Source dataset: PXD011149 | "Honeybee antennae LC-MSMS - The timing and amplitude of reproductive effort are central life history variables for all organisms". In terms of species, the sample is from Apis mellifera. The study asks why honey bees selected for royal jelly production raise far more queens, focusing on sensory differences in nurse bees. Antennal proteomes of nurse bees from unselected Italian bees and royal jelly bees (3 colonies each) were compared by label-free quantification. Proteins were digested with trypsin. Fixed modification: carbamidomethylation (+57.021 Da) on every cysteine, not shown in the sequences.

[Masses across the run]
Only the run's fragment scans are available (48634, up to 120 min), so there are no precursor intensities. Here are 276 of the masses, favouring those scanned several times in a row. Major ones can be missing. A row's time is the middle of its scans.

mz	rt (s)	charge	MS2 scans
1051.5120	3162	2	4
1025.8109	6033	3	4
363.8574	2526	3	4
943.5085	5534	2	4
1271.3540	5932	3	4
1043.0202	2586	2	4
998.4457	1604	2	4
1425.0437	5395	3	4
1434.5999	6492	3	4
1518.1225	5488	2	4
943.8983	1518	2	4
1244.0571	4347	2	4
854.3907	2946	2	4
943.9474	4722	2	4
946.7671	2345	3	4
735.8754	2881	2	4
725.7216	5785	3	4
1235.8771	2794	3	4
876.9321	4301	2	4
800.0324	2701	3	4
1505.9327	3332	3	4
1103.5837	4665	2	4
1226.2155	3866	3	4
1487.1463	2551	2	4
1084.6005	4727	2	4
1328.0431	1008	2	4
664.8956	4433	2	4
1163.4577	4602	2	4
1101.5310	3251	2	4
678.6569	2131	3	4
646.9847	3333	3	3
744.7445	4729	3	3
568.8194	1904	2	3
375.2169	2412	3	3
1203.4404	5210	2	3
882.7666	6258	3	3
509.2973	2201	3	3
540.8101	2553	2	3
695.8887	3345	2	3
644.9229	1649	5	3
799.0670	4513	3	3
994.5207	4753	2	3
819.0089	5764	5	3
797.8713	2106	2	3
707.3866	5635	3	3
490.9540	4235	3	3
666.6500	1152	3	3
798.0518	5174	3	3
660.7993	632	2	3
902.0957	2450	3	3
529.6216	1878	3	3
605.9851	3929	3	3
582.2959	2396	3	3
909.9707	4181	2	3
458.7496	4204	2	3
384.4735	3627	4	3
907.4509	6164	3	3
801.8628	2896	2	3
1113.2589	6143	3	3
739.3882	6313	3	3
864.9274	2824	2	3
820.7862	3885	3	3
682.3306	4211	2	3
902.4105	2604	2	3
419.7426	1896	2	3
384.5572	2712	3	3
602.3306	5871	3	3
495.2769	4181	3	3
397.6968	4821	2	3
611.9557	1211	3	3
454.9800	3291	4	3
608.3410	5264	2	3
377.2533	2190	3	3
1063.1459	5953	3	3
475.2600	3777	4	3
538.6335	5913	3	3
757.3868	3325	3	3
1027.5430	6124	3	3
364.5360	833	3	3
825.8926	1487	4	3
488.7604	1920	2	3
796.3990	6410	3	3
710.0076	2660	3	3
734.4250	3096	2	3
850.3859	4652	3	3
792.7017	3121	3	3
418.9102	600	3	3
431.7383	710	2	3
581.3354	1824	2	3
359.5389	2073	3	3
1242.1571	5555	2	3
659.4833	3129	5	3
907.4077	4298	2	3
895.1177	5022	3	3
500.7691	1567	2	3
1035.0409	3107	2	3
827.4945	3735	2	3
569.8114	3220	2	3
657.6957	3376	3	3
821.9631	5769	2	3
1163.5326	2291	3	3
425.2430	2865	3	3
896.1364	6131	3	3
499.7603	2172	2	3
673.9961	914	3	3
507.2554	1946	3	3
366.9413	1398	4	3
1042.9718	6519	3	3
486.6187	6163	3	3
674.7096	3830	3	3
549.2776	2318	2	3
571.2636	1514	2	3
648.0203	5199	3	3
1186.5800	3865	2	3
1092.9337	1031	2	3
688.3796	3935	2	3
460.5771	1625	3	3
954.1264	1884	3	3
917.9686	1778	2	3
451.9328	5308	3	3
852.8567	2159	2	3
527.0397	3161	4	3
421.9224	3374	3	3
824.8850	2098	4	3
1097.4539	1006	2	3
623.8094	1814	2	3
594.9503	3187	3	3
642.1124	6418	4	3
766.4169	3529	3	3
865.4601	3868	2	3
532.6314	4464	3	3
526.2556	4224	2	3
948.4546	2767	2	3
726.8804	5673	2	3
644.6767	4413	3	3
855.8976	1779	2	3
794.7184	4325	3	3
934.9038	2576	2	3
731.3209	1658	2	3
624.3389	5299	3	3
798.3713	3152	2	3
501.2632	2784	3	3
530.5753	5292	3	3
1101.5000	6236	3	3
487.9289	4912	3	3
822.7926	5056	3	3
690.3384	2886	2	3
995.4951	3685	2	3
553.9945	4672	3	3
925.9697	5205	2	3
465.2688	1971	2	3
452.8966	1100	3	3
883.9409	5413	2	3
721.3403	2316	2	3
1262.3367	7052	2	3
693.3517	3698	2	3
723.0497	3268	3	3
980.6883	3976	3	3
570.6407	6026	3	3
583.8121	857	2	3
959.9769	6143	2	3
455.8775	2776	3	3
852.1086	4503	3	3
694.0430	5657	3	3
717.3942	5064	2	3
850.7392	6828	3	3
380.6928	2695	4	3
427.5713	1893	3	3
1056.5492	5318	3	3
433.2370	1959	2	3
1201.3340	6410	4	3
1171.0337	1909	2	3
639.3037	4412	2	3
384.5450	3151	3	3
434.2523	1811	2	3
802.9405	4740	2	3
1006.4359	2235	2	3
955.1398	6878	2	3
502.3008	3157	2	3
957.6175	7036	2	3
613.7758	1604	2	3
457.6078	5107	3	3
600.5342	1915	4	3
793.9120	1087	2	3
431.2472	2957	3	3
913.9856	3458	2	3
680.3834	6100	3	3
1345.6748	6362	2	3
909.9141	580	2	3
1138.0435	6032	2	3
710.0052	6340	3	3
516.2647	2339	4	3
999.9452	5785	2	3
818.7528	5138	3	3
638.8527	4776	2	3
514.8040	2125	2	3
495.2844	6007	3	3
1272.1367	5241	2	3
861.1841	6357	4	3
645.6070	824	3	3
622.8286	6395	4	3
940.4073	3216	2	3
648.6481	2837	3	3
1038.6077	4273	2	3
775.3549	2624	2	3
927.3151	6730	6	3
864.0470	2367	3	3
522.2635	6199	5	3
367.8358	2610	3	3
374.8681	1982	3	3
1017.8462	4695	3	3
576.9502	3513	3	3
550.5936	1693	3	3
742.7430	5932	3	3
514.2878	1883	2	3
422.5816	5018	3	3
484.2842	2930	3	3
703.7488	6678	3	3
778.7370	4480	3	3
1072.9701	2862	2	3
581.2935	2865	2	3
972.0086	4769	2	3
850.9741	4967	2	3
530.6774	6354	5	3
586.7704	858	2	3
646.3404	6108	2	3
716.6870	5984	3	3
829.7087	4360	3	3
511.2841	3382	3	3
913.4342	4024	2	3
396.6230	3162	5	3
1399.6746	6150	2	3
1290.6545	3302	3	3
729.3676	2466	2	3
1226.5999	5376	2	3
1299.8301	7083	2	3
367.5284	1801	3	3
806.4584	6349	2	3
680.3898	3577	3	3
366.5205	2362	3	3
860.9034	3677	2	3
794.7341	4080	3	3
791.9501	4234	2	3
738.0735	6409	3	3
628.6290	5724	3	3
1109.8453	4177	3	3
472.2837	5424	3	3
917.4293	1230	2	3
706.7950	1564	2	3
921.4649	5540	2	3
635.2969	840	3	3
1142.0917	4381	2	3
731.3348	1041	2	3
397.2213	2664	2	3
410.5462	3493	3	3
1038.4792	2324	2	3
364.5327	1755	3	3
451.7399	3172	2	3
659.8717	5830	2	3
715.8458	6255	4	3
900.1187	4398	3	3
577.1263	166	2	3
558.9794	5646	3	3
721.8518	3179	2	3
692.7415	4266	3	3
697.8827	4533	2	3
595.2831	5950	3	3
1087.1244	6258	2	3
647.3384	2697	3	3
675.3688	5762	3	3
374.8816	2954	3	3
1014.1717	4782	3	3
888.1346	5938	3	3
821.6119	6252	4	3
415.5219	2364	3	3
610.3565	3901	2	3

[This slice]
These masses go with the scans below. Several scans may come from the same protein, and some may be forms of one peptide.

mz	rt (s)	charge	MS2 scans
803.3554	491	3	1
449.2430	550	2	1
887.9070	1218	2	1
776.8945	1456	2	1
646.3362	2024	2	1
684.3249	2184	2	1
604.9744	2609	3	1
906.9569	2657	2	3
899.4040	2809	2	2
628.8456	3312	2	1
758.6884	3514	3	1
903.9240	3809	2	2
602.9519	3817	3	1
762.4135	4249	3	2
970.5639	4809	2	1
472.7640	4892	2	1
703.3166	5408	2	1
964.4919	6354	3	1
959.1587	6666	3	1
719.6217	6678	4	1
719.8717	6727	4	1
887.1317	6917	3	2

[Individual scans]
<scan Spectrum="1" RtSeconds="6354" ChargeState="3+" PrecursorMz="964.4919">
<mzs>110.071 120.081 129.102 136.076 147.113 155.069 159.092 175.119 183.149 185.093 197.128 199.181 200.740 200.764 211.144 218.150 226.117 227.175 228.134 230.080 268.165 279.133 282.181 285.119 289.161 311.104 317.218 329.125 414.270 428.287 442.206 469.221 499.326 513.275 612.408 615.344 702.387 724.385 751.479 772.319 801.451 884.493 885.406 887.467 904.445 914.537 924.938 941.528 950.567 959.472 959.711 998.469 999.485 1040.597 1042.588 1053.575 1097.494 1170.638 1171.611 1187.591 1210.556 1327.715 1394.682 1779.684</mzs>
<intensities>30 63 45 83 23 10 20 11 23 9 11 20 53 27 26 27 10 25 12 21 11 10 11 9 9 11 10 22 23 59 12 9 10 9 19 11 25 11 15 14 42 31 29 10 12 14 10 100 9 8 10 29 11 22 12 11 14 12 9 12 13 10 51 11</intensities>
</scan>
Peaks accounted for: {"110.071": "imm H", "120.081": "imm F", "129.102": "y_1-H2O", "136.076": "imm Y", "147.113": "y_1", "199.181": "a_2", "218.150": "y_2", "227.175": "b_2", "268.165": "internal GPI", "317.218": "y_3", "885.406": "b_8", "941.528": "y_9", "1040.597": "y_10", "1394.682": "b_13"}
Candidate: ILAGDYDHLPEVAFYM(ox)VGPIEEVVAK (0.90)

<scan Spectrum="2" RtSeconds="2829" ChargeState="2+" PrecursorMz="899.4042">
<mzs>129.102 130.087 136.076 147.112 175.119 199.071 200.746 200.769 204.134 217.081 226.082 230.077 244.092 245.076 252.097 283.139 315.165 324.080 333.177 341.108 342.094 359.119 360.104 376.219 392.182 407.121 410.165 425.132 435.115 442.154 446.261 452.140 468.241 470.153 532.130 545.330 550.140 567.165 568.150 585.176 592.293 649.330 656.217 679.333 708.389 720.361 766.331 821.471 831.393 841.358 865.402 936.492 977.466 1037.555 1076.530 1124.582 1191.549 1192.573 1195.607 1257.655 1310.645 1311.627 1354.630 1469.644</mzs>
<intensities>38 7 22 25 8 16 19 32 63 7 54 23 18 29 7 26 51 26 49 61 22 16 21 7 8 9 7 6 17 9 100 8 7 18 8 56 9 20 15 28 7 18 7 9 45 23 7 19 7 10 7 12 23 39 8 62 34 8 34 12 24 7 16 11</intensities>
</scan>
Peaks accounted for: {"129.102": "y_1-H2O", "130.087": "y_1-NH3", "136.076": "imm Y", "147.112": "y_1", "199.071": "internal TD-H2O", "204.134": "y_2", "217.081": "internal TD", "226.082": "b_2-H2O", "230.077": "internal ND", "244.092": "b_2", "245.076": "internal DE", "315.165": "y_3-H2O", "333.177": "y_3", "341.108": "b_3-H2O", "342.094": "b_3-NH3", "359.119": "b_3", "360.104": "internal DED", "392.182": "internal DLY", "446.261": "y_4", "470.153": "b_4-H2O", "545.330": "y_5", "585.176": "b_5-H2O", "656.217": "b_6-H2O", "708.389": "y_6", "821.471": "y_7", "1037.555": "y_9", "1124.582": "y_10", "1310.645": "y_12"}
Candidate: ENDEDASTDLYVIEGK (0.99)

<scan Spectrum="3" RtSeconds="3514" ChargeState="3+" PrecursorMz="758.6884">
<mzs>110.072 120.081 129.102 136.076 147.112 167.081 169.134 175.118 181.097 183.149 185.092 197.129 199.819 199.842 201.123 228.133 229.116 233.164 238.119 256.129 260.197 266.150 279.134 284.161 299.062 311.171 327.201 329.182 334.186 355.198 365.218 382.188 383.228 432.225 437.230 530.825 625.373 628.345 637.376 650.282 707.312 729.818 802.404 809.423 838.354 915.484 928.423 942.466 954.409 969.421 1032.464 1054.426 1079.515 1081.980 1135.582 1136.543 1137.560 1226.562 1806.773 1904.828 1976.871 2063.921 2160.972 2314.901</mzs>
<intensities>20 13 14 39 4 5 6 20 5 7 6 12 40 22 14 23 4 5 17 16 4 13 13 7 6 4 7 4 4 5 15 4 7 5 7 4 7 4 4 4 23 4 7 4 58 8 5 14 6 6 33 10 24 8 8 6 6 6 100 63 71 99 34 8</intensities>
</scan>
Peaks accounted for: {"136.076": "imm Y", "167.081": "internal PS-H2O", "175.118": "y_1", "183.149": "a_2", "185.092": "internal PS", "228.133": "internal AVG", "238.119": "internal PSA-H2O", "256.129": "internal PSA", "355.198": "internal PSAV", "383.228": "internal PTLA", "432.225": "y_3", "650.282": "y_5", "707.312": "y_6", "729.818": "y_13++", "838.354": "y_7", "1032.464": "y_19++", "1806.773": "y_16", "1976.871": "y_18", "2063.921": "y_19", "2160.972": "y_20"}
Candidate: IPSAVGYQPTLATDMGSMQER with a sodium ion in place of a proton (+21.982 Da) (unlocalised) (0.90)

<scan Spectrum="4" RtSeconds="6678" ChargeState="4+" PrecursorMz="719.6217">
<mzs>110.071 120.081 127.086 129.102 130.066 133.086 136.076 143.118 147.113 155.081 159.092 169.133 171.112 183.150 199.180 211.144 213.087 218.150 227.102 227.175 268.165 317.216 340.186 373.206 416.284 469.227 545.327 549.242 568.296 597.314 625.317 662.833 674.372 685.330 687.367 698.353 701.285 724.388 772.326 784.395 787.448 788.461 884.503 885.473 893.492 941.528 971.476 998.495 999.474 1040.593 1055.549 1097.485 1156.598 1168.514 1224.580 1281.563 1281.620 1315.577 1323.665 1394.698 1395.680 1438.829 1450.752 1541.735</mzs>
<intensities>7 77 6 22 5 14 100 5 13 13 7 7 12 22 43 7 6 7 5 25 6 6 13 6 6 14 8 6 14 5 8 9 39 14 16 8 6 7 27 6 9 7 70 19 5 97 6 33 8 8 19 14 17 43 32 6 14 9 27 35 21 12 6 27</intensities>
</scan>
Compared with scan 1, this peptide measures about 16.00 Da lighter. Shared peaks include that scan's b_2, b_13, y_1, y_2, y_3, y_9 and y_10.
Peaks accounted for: {"110.071": "imm H", "120.081": "imm F", "127.086": "internal GP-CO", "129.102": "y_1-H2O", "136.076": "imm Y", "143.118": "internal VA-CO", "147.113": "y_1", "155.081": "internal GP", "171.112": "internal VA", "183.150": "internal LP-CO", "199.180": "a_2", "211.144": "internal LP", "218.150": "y_2", "227.102": "internal PE", "227.175": "b_2", "268.165": "internal GPI", "317.216": "y_3", "340.186": "internal LPE", "416.284": "y_4", "469.227": "internal PIEE", "545.327": "y_5", "568.296": "internal PIEEV", "674.372": "y_6", "787.448": "y_7", "884.503": "y_8", "941.528": "y_9", "998.495": "b_9", "1040.593": "y_10", "1055.549": "y_19-H2O++", "1224.580": "b_11", "1323.665": "b_12", "1394.698": "b_13", "1541.735": "b_14"}
Candidate: ILAGDYDHLPEVAFYMVGPIEEVVAK (0.99)

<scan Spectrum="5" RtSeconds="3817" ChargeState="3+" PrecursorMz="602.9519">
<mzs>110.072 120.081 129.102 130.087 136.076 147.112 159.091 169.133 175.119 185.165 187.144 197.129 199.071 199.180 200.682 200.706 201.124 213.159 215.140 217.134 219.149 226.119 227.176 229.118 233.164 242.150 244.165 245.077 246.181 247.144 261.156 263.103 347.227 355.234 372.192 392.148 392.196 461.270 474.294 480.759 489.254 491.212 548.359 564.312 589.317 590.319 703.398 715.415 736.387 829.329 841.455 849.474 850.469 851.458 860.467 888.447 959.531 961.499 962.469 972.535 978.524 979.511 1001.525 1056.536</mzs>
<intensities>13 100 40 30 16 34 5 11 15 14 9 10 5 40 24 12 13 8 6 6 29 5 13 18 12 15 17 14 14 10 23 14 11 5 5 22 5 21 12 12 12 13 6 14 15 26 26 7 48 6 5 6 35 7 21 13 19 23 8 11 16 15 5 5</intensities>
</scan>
Peaks accounted for: {"120.081": "imm F", "129.102": "y_1-H2O", "130.087": "y_1-NH3", "147.112": "y_1", "201.124": "a_2", "229.118": "b_2", "246.181": "y_2", "392.148": "internal FDE", "474.294": "y_4", "480.759": "y_8-H2O++", "491.212": "internal FDEV", "589.317": "y_5", "736.387": "y_6", "829.329": "b_8", "849.474": "y_7", "961.499": "y_8-NH3", "978.524": "y_8"}
Candidate: IDANGNEDEIFDEVVK (0.99)

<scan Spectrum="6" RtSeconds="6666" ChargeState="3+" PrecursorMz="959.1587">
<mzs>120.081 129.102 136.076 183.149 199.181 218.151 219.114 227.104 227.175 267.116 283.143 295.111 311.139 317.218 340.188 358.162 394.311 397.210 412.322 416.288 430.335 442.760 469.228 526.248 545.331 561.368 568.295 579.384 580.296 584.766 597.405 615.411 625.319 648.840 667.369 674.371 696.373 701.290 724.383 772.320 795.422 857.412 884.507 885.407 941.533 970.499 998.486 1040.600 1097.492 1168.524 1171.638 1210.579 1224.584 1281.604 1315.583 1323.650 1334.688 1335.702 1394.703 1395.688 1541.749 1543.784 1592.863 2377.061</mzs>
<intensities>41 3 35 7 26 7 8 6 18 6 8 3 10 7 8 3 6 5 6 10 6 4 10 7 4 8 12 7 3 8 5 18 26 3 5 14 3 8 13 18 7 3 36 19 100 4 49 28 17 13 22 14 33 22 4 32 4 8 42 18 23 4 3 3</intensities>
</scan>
Same neutral mass as scan 4, at another charge and at about the same time. Shared peaks include that scan's y_2, y_3, y_4, y_5, y_6, y_8, y_9 and y_10.
Peaks accounted for: {"120.081": "imm F", "129.102": "y_1-H2O", "136.076": "imm Y", "199.181": "a_2", "218.151": "y_2", "219.114": "internal AF", "227.104": "internal PE", "227.175": "b_2", "267.116": "internal YM-CO", "283.143": "internal FY-CO", "295.111": "internal YM", "311.139": "internal FY", "317.218": "y_3", "340.188": "internal LPE", "358.162": "internal EEV", "397.210": "internal PEVA", "416.288": "y_4", "442.760": "y_8++", "469.228": "internal PIEE", "545.331": "y_5", "568.295": "internal PIEEV", "667.369": "internal PIEEVV", "674.371": "y_6", "857.412": "a_8", "884.507": "y_8", "885.407": "b_8", "941.533": "y_9", "970.499": "a_9", "998.486": "b_9", "1040.600": "y_10", "1171.638": "y_11", "1224.584": "b_11", "1323.650": "b_12", "1334.688": "y_12", "1394.703": "b_13", "1541.749": "b_14"}
Candidate: ILAGDYDHLPEVAFYMVGPIEEVVAK (0.99)

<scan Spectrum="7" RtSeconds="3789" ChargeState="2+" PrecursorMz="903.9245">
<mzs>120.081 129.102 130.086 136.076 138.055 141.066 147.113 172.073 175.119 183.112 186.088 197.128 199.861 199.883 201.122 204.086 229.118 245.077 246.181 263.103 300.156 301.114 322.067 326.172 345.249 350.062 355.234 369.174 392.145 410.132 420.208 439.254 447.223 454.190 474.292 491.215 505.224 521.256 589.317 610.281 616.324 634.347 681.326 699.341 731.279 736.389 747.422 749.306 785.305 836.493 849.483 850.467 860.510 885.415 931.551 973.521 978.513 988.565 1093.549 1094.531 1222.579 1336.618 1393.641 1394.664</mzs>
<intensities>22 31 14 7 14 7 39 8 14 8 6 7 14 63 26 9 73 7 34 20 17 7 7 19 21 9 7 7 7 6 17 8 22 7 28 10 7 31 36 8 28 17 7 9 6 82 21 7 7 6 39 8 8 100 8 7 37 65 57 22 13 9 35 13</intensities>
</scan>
The same neutral mass as scan 5, at another charge and at about the same time. The peaks in common include scan 5's b_2, y_1, y_2, y_4, y_5, y_6, y_7 and y_8.
Peaks accounted for: {"120.081": "imm F", "129.102": "y_1-H2O", "130.086": "y_1-NH3", "147.113": "y_1", "172.073": "internal NG", "186.088": "internal AN", "201.122": "a_2", "229.118": "b_2", "245.077": "internal ED", "246.181": "y_2", "300.156": "b_3", "301.114": "internal DAN", "345.249": "y_3", "392.145": "internal FDE", "454.190": "b_5-NH3", "474.292": "y_4", "491.215": "internal FDEV", "589.317": "y_5", "736.389": "y_6", "849.483": "y_7", "978.513": "y_8", "1093.549": "y_9", "1222.579": "y_10", "1336.618": "y_11", "1393.641": "y_12"}
Candidate: IDANGNEDEIFDEVVK (0.99)
Likely interfering peptide: FDTNNNIGAIIITGSEK, 2+, precursor 903.97. Ions: b_2 263.103, y_4 420.208, y_5 521.256, y_7 747.422, y_8 860.510, y_9 931.551, y_10 988.565

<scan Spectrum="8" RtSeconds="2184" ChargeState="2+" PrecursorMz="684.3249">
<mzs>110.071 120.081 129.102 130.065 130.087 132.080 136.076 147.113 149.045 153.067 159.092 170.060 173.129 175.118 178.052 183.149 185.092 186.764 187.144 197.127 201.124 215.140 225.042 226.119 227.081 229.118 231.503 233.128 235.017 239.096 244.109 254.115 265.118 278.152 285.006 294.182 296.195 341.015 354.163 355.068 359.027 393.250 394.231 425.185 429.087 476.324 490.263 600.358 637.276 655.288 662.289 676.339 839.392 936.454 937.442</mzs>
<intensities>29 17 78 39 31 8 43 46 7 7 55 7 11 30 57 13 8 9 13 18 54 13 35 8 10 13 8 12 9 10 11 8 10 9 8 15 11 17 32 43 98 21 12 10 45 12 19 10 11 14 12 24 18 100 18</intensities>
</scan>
Peaks accounted for: {"129.102": "y_1-H2O", "130.087": "y_1-NH3", "136.076": "imm Y", "147.113": "y_1", "159.092": "imm W", "201.124": "y_2-NH3", "244.109": "b_2", "490.263": "y_5", "662.289": "internal PYWSQ", "676.339": "y_6", "839.392": "y_7", "936.454": "y_8"}
Candidate: WGSTPYWSQGAK (0.90)

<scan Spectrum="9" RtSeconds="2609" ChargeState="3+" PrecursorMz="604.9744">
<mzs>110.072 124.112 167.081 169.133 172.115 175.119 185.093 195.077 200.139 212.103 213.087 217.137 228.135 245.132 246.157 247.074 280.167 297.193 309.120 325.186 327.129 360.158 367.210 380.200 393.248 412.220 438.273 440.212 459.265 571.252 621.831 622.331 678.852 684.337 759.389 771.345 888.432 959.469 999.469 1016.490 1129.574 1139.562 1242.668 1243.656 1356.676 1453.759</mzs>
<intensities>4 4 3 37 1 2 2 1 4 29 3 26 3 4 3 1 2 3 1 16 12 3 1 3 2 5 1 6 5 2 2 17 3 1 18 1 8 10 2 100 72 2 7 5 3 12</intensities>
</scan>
Peaks accounted for: {"110.072": "imm H", "175.119": "y_1", "185.093": "internal DP-CO", "200.139": "internal NI-CO", "212.103": "internal PN", "213.087": "internal DP", "217.137": "a_2", "228.135": "internal NI", "245.132": "b_2", "246.157": "y_2", "247.074": "internal MD", "325.186": "internal PNI", "327.129": "internal DPN", "360.158": "b_3", "380.200": "y_6++", "438.273": "internal PNII", "440.212": "internal DPNI", "459.265": "y_4", "571.252": "b_5", "621.831": "y_11++", "622.331": "y_5", "678.852": "y_12++", "684.337": "b_6", "759.389": "y_6", "888.432": "y_7", "959.469": "y_8", "999.469": "y_9-NH3", "1016.490": "y_9", "1129.574": "y_10", "1242.668": "y_11", "1453.759": "y_13"}
Candidate: IMDPNIIGAEHYNVAR (0.99)

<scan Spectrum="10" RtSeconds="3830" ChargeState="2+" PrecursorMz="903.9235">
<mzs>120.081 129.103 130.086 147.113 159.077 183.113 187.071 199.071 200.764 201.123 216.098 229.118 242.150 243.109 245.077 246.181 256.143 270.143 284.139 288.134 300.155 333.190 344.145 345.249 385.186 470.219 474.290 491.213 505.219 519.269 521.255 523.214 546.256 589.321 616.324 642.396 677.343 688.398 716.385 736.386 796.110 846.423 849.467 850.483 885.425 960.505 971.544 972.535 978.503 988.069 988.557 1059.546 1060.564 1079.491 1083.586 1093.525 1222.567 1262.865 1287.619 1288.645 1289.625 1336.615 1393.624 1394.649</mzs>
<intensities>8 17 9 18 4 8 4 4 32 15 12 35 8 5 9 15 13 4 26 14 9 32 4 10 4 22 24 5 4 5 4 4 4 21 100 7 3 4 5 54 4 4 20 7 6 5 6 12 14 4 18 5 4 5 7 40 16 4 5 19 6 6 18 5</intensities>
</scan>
The same neutral mass as scan 5, at another charge and at about the same time. Recurring here: that scan's b_2, y_1, y_2, y_4, y_5, y_6, y_7 and y_8.
Peaks accounted for: {"120.081": "imm F", "129.103": "y_1-H2O", "130.086": "y_1-NH3", "147.113": "y_1", "159.077": "internal DA-CO", "187.071": "internal DA", "201.123": "a_2", "229.118": "b_2", "243.109": "internal ANG", "245.077": "internal ED", "246.181": "y_2", "300.155": "b_3", "344.145": "internal DEV", "345.249": "y_3", "474.290": "y_4", "491.213": "internal FDEV", "589.321": "y_5", "736.386": "y_6", "849.467": "y_7", "960.505": "y_8-H2O", "978.503": "y_8", "1093.525": "y_9", "1222.567": "y_10", "1336.615": "y_11", "1393.624": "y_12"}
Candidate: IDANGNEDEIFDEVVK (0.99)

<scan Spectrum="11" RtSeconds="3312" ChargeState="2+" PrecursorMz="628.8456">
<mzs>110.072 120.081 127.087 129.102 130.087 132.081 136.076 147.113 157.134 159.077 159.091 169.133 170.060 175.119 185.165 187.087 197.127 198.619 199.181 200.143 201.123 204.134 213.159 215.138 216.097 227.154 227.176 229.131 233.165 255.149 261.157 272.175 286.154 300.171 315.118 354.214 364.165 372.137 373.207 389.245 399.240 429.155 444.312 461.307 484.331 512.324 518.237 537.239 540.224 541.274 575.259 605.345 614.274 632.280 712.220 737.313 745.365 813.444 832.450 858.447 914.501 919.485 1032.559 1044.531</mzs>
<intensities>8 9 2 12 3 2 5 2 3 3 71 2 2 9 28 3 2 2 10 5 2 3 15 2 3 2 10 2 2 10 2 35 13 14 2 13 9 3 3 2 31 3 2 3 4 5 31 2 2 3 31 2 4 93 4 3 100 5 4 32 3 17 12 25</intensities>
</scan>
Peaks accounted for: {"129.102": "y_1-H2O", "130.087": "y_1-NH3", "147.113": "y_1", "159.091": "imm W", "185.165": "a_2", "199.181": "internal II-CO", "204.134": "y_2", "213.159": "b_2", "227.176": "internal II", "272.175": "internal WI-CO", "286.154": "internal VW", "300.171": "internal WI", "364.165": "y_3", "399.240": "b_3", "484.331": "a_4", "512.324": "b_4", "518.237": "y_5", "575.259": "y_6", "632.280": "y_7", "745.365": "y_8", "858.447": "y_9", "1044.531": "y_10"}
Candidate: IVWIIGGPGCGK (0.99)

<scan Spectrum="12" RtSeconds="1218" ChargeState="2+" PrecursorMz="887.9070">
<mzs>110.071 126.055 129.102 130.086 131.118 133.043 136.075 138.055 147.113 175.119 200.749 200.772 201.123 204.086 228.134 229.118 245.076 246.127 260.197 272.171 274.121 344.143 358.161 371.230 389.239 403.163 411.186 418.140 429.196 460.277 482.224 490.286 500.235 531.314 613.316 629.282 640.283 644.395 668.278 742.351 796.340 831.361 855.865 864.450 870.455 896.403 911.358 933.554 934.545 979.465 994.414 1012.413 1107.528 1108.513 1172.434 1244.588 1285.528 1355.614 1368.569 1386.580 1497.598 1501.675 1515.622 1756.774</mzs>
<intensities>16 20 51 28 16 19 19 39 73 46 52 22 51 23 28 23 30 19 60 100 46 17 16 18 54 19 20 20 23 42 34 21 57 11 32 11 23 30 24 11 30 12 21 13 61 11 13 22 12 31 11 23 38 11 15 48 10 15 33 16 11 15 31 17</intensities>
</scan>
Peaks accounted for: {"110.071": "imm H", "129.102": "y_1-H2O", "130.086": "y_1-NH3", "133.043": "imm C(cam)", "147.113": "y_1", "246.127": "a_2", "260.197": "y_2", "274.121": "b_2", "371.230": "y_3-H2O", "389.239": "y_3", "403.163": "b_3", "418.140": "internal CEQ", "490.286": "y_4", "640.283": "a_5", "668.278": "b_5", "742.351": "y_12-H2O++", "796.340": "b_6", "831.361": "y_13++", "864.450": "y_7", "911.358": "b_7", "979.465": "y_8", "994.414": "b_8-H2O", "1012.413": "b_8", "1107.528": "y_9", "1172.434": "b_9", "1244.588": "y_10", "1285.528": "b_10", "1355.614": "y_11-NH3", "1368.569": "b_11-H2O", "1386.580": "b_11", "1497.598": "b_12-H2O", "1501.675": "y_12", "1515.622": "b_12"}
Candidate: ICEQHQDTCLTEIK (0.99)

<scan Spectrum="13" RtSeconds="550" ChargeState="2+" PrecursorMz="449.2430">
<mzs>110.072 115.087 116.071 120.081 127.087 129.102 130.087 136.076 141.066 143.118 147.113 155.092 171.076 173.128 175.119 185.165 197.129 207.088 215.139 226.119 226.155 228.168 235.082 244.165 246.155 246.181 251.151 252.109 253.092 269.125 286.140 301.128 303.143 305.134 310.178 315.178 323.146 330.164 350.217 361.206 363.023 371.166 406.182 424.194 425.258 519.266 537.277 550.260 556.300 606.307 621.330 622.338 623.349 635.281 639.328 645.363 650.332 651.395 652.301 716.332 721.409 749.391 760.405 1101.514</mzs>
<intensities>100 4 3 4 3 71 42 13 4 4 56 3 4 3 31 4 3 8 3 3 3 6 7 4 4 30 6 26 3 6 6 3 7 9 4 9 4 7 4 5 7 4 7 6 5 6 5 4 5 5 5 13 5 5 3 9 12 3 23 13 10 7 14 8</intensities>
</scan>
Peaks accounted for: {"110.072": "imm H", "129.102": "y_1-H2O", "130.087": "y_1-NH3", "147.113": "y_1", "197.129": "internal TI-H2O", "215.139": "internal TI", "228.168": "y_2-H2O", "235.082": "b_2-NH3", "246.181": "y_2", "252.109": "b_2", "305.134": "b_3-H2O", "315.178": "y_6-NH3++", "323.146": "b_3", "330.164": "internal TID", "361.206": "y_3", "406.182": "b_4-H2O", "424.194": "b_4", "519.266": "b_5-H2O", "537.277": "b_5", "635.281": "b_6-NH3", "652.301": "b_6"}
Candidate: HNATIDVK (0.99)

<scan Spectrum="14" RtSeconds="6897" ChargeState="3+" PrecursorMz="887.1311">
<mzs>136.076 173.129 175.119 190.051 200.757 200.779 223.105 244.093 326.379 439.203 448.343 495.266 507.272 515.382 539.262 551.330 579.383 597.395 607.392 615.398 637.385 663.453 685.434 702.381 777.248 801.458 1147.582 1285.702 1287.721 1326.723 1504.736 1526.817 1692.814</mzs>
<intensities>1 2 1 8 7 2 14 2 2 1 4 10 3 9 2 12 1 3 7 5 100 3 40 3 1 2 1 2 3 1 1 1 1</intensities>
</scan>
Peaks accounted for: {"173.129": "a_2", "175.119": "y_1", "1147.582": "y_10", "1504.736": "y_13", "1692.814": "y_15"}
Candidate: SLQDIIAILGMDELSEEDKLTVAR (0.55); or another sequence or form (0.45)

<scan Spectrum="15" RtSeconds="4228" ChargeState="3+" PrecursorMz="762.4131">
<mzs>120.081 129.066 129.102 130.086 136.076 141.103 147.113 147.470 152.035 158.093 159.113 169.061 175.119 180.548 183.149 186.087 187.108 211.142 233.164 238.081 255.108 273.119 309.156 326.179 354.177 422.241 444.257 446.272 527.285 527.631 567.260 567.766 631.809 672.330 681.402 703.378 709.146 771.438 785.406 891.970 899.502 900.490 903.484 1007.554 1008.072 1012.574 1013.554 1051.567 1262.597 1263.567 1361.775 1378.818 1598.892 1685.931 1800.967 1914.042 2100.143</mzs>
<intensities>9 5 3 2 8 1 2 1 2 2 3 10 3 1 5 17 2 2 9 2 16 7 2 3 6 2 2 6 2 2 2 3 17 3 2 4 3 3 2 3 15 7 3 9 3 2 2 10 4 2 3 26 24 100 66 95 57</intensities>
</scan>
Peaks accounted for: {"129.066": "internal GA", "136.076": "imm Y", "158.093": "a_2", "159.113": "internal SV-CO", "169.061": "b_2-NH3", "175.119": "y_1", "183.149": "internal PI-CO", "186.087": "b_2", "187.108": "internal SV", "211.142": "internal PI", "255.108": "b_3-H2O", "273.119": "b_3", "354.177": "b_4-H2O", "446.272": "y_4", "681.402": "y_13-NH3++", "703.378": "y_7", "771.438": "y_14++", "785.406": "y_8-NH3", "891.970": "y_17-H2O++", "899.502": "y_9", "1012.574": "y_10", "1361.775": "y_13-NH3", "1378.818": "y_13", "1598.892": "y_15", "1685.931": "y_16", "1800.967": "y_17", "1914.042": "y_18", "2100.143": "y_20"}
Candidate: GQSVLDSGYPIRIPVGAETLGR (0.99)

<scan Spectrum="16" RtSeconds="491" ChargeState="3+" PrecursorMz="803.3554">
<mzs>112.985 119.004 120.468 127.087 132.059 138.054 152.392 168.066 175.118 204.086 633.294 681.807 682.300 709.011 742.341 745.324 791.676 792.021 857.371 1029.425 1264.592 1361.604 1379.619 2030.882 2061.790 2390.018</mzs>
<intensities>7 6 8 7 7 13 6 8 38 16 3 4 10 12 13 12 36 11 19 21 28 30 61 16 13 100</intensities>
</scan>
Peaks accounted for: -
Candidate: not identified

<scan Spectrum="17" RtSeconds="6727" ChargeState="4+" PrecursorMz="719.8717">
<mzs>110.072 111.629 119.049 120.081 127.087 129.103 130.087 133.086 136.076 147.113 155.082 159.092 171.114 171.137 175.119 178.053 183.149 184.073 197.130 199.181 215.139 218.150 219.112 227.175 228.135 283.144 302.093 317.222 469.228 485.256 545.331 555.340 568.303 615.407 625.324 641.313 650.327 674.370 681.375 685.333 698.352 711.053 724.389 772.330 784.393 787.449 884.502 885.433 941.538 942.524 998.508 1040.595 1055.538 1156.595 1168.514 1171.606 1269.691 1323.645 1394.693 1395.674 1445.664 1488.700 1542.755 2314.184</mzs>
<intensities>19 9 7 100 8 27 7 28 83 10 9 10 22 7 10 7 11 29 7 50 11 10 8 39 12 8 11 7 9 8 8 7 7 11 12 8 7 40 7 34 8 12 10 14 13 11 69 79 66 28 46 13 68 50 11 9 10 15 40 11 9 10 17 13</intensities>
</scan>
Peaks accounted for: {"110.072": "imm H", "120.081": "imm F", "127.087": "internal GP-CO", "129.103": "y_1-H2O", "130.087": "y_1-NH3", "136.076": "imm Y", "147.113": "y_1", "155.082": "internal GP", "171.114": "internal VA", "199.181": "a_2", "218.150": "y_2", "219.112": "internal AF", "227.175": "b_2", "317.222": "y_3", "469.228": "internal PIEE", "545.331": "y_5", "674.370": "y_6", "787.449": "y_7", "884.502": "y_8", "941.538": "y_9", "998.508": "b_9", "1040.595": "y_10", "1055.538": "y_19-H2O++", "1323.645": "b_12", "1394.693": "b_13"}
Candidate: ILAGDYDHLPEVAFYMVGPIEEVVAK at M+1 (0.99)

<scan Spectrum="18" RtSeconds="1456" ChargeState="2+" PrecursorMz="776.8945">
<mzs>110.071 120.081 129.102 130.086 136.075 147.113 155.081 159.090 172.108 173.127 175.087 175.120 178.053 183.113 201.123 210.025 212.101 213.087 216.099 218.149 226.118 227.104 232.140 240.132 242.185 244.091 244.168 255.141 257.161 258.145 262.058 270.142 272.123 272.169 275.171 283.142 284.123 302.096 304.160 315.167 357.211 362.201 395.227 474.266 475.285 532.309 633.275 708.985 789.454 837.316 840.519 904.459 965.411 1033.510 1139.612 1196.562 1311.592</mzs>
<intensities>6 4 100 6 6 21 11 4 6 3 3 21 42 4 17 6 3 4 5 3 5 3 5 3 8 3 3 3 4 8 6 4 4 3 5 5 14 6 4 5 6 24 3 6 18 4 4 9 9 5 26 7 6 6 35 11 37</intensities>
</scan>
Peaks accounted for: {"129.102": "y_1-H2O", "130.086": "y_1-NH3", "136.075": "imm Y", "147.113": "y_1", "242.185": "b_2", "257.161": "y_2-H2O", "258.145": "y_2-NH3", "275.171": "y_2", "315.167": "internal SNI", "357.211": "b_3", "362.201": "y_3", "395.227": "y_7++", "475.285": "y_4", "789.454": "y_7", "904.459": "y_8", "965.411": "b_8", "1033.510": "y_9", "1196.562": "y_10", "1311.592": "y_11"}
Candidate: LKDYEDSNIISQK (0.99)

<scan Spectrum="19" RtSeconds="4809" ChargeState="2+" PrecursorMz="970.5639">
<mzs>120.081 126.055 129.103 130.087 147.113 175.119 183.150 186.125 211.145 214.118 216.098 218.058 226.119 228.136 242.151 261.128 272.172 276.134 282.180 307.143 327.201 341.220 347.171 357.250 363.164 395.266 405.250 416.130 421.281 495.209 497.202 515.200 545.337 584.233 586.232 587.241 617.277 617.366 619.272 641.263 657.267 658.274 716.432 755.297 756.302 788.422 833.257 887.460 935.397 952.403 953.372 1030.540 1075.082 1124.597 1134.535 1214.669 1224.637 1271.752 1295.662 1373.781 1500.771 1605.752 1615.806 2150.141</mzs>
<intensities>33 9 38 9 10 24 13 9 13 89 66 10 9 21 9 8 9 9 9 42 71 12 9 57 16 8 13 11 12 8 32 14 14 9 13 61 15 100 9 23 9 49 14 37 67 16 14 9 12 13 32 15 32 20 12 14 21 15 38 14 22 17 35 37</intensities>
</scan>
Peaks accounted for: {"129.103": "y_1-H2O", "130.087": "y_1-NH3", "147.113": "y_1", "186.125": "a_2", "214.118": "b_2", "327.201": "b_3", "341.220": "internal NLI", "357.250": "y_3", "617.366": "y_5", "716.432": "y_6", "1271.752": "y_11"}
Candidate: VNLIQTSQVIQVPYPLK (0.90)
Likely interfering peptide: TNFQATPPPILIDNGDAILENEKIER, 3+, precursor 970.17. Ions: y_1 175.119, b_2 216.098, b_3 363.164, y_4 545.337, y_6 788.422, y_10 1214.669, y_13 1500.771

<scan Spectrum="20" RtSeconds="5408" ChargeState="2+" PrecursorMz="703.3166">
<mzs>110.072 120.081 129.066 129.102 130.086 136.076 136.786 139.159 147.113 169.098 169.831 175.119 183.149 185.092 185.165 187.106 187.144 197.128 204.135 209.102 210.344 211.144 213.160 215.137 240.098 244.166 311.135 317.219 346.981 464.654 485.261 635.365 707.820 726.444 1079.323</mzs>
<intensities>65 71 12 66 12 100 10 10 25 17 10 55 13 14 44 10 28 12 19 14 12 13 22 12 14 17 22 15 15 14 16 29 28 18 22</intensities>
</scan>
Peaks accounted for: -
Candidate: none found

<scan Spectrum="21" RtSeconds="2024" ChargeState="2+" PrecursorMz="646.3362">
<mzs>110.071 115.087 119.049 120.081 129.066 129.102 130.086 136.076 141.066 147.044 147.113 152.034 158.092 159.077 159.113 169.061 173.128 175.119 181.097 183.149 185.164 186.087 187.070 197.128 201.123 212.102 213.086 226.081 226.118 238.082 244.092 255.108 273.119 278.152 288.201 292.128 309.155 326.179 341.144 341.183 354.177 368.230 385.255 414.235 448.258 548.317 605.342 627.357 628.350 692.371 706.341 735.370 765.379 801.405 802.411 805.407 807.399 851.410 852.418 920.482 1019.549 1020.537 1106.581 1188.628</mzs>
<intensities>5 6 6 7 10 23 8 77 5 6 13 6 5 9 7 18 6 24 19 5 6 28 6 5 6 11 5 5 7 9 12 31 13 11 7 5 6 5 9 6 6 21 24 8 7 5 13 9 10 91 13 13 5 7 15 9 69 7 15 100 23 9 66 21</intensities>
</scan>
Compared with scan 15, the neutral mass is about 993.56 Da lighter. The peaks in common include scan 15's b_2, b_3 and y_1. Shifted by that mass: scan 15's y_13 to 385.255 (y_3 here), y_15 to 605.342 (y_5 here), y_16 to 692.371 (y_6 here), y_17 to 807.399 (y_7 here), y_18 to 920.482 (y_8 here).
Peaks accounted for: {"136.076": "imm Y", "158.092": "a_2", "169.061": "b_2-NH3", "175.119": "y_1", "186.087": "b_2", "255.108": "b_3-H2O", "273.119": "b_3", "288.201": "y_2", "354.177": "b_4-H2O", "368.230": "y_3-NH3", "385.255": "y_3", "548.317": "y_4", "605.342": "y_5", "692.371": "y_6", "807.399": "y_7", "920.482": "y_8", "1019.549": "y_9", "1106.581": "y_10"}
Candidate: GQSVLDSGYPIR (0.99)

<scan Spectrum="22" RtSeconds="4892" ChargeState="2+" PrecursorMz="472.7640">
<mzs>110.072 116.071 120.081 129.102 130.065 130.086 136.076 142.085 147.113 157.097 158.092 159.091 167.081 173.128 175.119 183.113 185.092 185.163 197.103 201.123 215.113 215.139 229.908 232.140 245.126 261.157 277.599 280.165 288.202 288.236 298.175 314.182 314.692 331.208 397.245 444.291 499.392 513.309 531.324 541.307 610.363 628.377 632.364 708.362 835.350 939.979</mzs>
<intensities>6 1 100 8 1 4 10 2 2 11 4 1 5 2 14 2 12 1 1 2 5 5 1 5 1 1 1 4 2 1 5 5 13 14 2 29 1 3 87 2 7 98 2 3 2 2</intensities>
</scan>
Peaks accounted for: -
Candidate: unidentified

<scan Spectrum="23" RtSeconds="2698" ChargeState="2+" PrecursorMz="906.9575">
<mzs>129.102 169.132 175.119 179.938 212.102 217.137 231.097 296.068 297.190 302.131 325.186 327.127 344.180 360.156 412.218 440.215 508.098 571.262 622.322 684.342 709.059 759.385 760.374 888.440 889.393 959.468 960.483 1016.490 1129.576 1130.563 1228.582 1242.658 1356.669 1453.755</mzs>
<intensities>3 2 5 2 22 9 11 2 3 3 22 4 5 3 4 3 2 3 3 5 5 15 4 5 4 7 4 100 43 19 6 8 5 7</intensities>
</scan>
The same neutral mass as scan 9, at another charge. Recurring here: that scan's y_5, y_6, y_7, y_8, y_9, y_10, y_11 and y_13.
Peaks accounted for: {"175.119": "y_1", "212.102": "internal PN", "217.137": "a_2", "325.186": "internal PNI", "327.127": "internal DPN", "360.156": "b_3", "440.215": "internal DPNI", "571.262": "b_5", "622.322": "y_5", "684.342": "b_6", "759.385": "y_6", "888.440": "y_7", "959.468": "y_8", "1016.490": "y_9", "1129.576": "y_10", "1242.658": "y_11", "1453.755": "y_13"}
Candidate: IMDPNIIGAEHYNVAR (0.99)

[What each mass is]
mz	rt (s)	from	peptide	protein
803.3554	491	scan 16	unknown	-
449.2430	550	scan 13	HNATIDVK	Ankyrin-3 (A0A7M7L0G7)
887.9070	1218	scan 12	ICEQHQDTCLTEIK	Cationic amino acid transporter 2 isoform X2 (A0A7M7GZ37)
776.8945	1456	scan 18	LKDYEDSNIISQK	Ankyrin-3 (A0A7M7L0G7)
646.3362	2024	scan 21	GQSVLDSGYPIR	ATP synthase subunit beta (A0A7M7GTH2)
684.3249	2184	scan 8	WGSTPYWSQGAK	Cationic amino acid transporter 2 isoform X2 (A0A7M7GZ37)
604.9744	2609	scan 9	IMDPNIIGAEHYNVAR	ATP synthase subunit beta (A0A7M7GTH2)
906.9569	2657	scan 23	IMDPNIIGAEHYNVAR	ATP synthase subunit beta (A0A7M7GTH2)
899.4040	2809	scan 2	ENDEDASTDLYVIEGK	ER membrane protein complex subunit 7 (A0A7M7R2Y3)
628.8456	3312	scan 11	IVWIIGGPGCGK	Adenylate kinase 1 (A0A7M6UVQ5)
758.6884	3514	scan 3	IPSAVGYQPTLATDMGSMQER with a sodium ion in place of a proton (+21.982 Da) (unlocalised)	ATP synthase subunit beta (A0A7M7GTH2)
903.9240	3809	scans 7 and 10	IDANGNEDEIFDEVVK	Adenylate kinase 1 (A0A7M6UVQ5)
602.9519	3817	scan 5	IDANGNEDEIFDEVVK	Adenylate kinase 1 (A0A7M6UVQ5)
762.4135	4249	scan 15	GQSVLDSGYPIRIPVGAETLGR	ATP synthase subunit beta (A0A7M7GTH2)
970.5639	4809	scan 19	VNLIQTSQVIQVPYPLK	ER membrane protein complex subunit 7 (A0A7M7R2Y3)
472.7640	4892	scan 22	unknown	-
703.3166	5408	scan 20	unknown	-
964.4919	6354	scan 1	ILAGDYDHLPEVAFYM(ox)VGPIEEVVAK	ATP synthase subunit beta (A0A7M7GTH2)
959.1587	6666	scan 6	ILAGDYDHLPEVAFYMVGPIEEVVAK	ATP synthase subunit beta (A0A7M7GTH2)
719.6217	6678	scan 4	ILAGDYDHLPEVAFYMVGPIEEVVAK	ATP synthase subunit beta (A0A7M7GTH2)
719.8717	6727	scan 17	ILAGDYDHLPEVAFYMVGPIEEVVAK at M+1	ATP synthase subunit beta (A0A7M7GTH2)
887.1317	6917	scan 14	SLQDIIAILGMDELSEEDKLTVAR (uncertain)	ATP synthase subunit beta (A0A7M7GTH2), if the peptide is right

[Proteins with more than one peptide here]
- Scans 1, 3, 4, 6, 9, 15, 17, 21 and 23: 5 peptides of ATP synthase subunit beta (551766, A0A7M7GTH2). These scans cover residues 112-133, 315-335, 397-412 and 484-509 of its 516 residues. Scan 14 may belong here too.
- Scans 2 and 19: 2 peptides of ER membrane protein complex subunit 7 (408621, A0A7M7R2Y3). These scans cover residues 25-40 and 114-130 of its 223 residues.
- Scans 5, 7, 10 and 11: 2 peptides of Adenylate kinase 1 (412632, A0A7M6UVQ5). These scans cover residues 3-14 and 168-183 of its 192 residues.
- Scans 8 and 12: 2 peptides of Cationic amino acid transporter 2 isoform X2 (LOC410272, A0A7M7GZ37). These scans cover residues 43-68 of its 718 residues.
- Scans 13 and 18: 2 peptides of Ankyrin-3 (LOC406139, A0A7M7L0G7). These scans cover residues 175-182 and 810-822 of its 866 residues.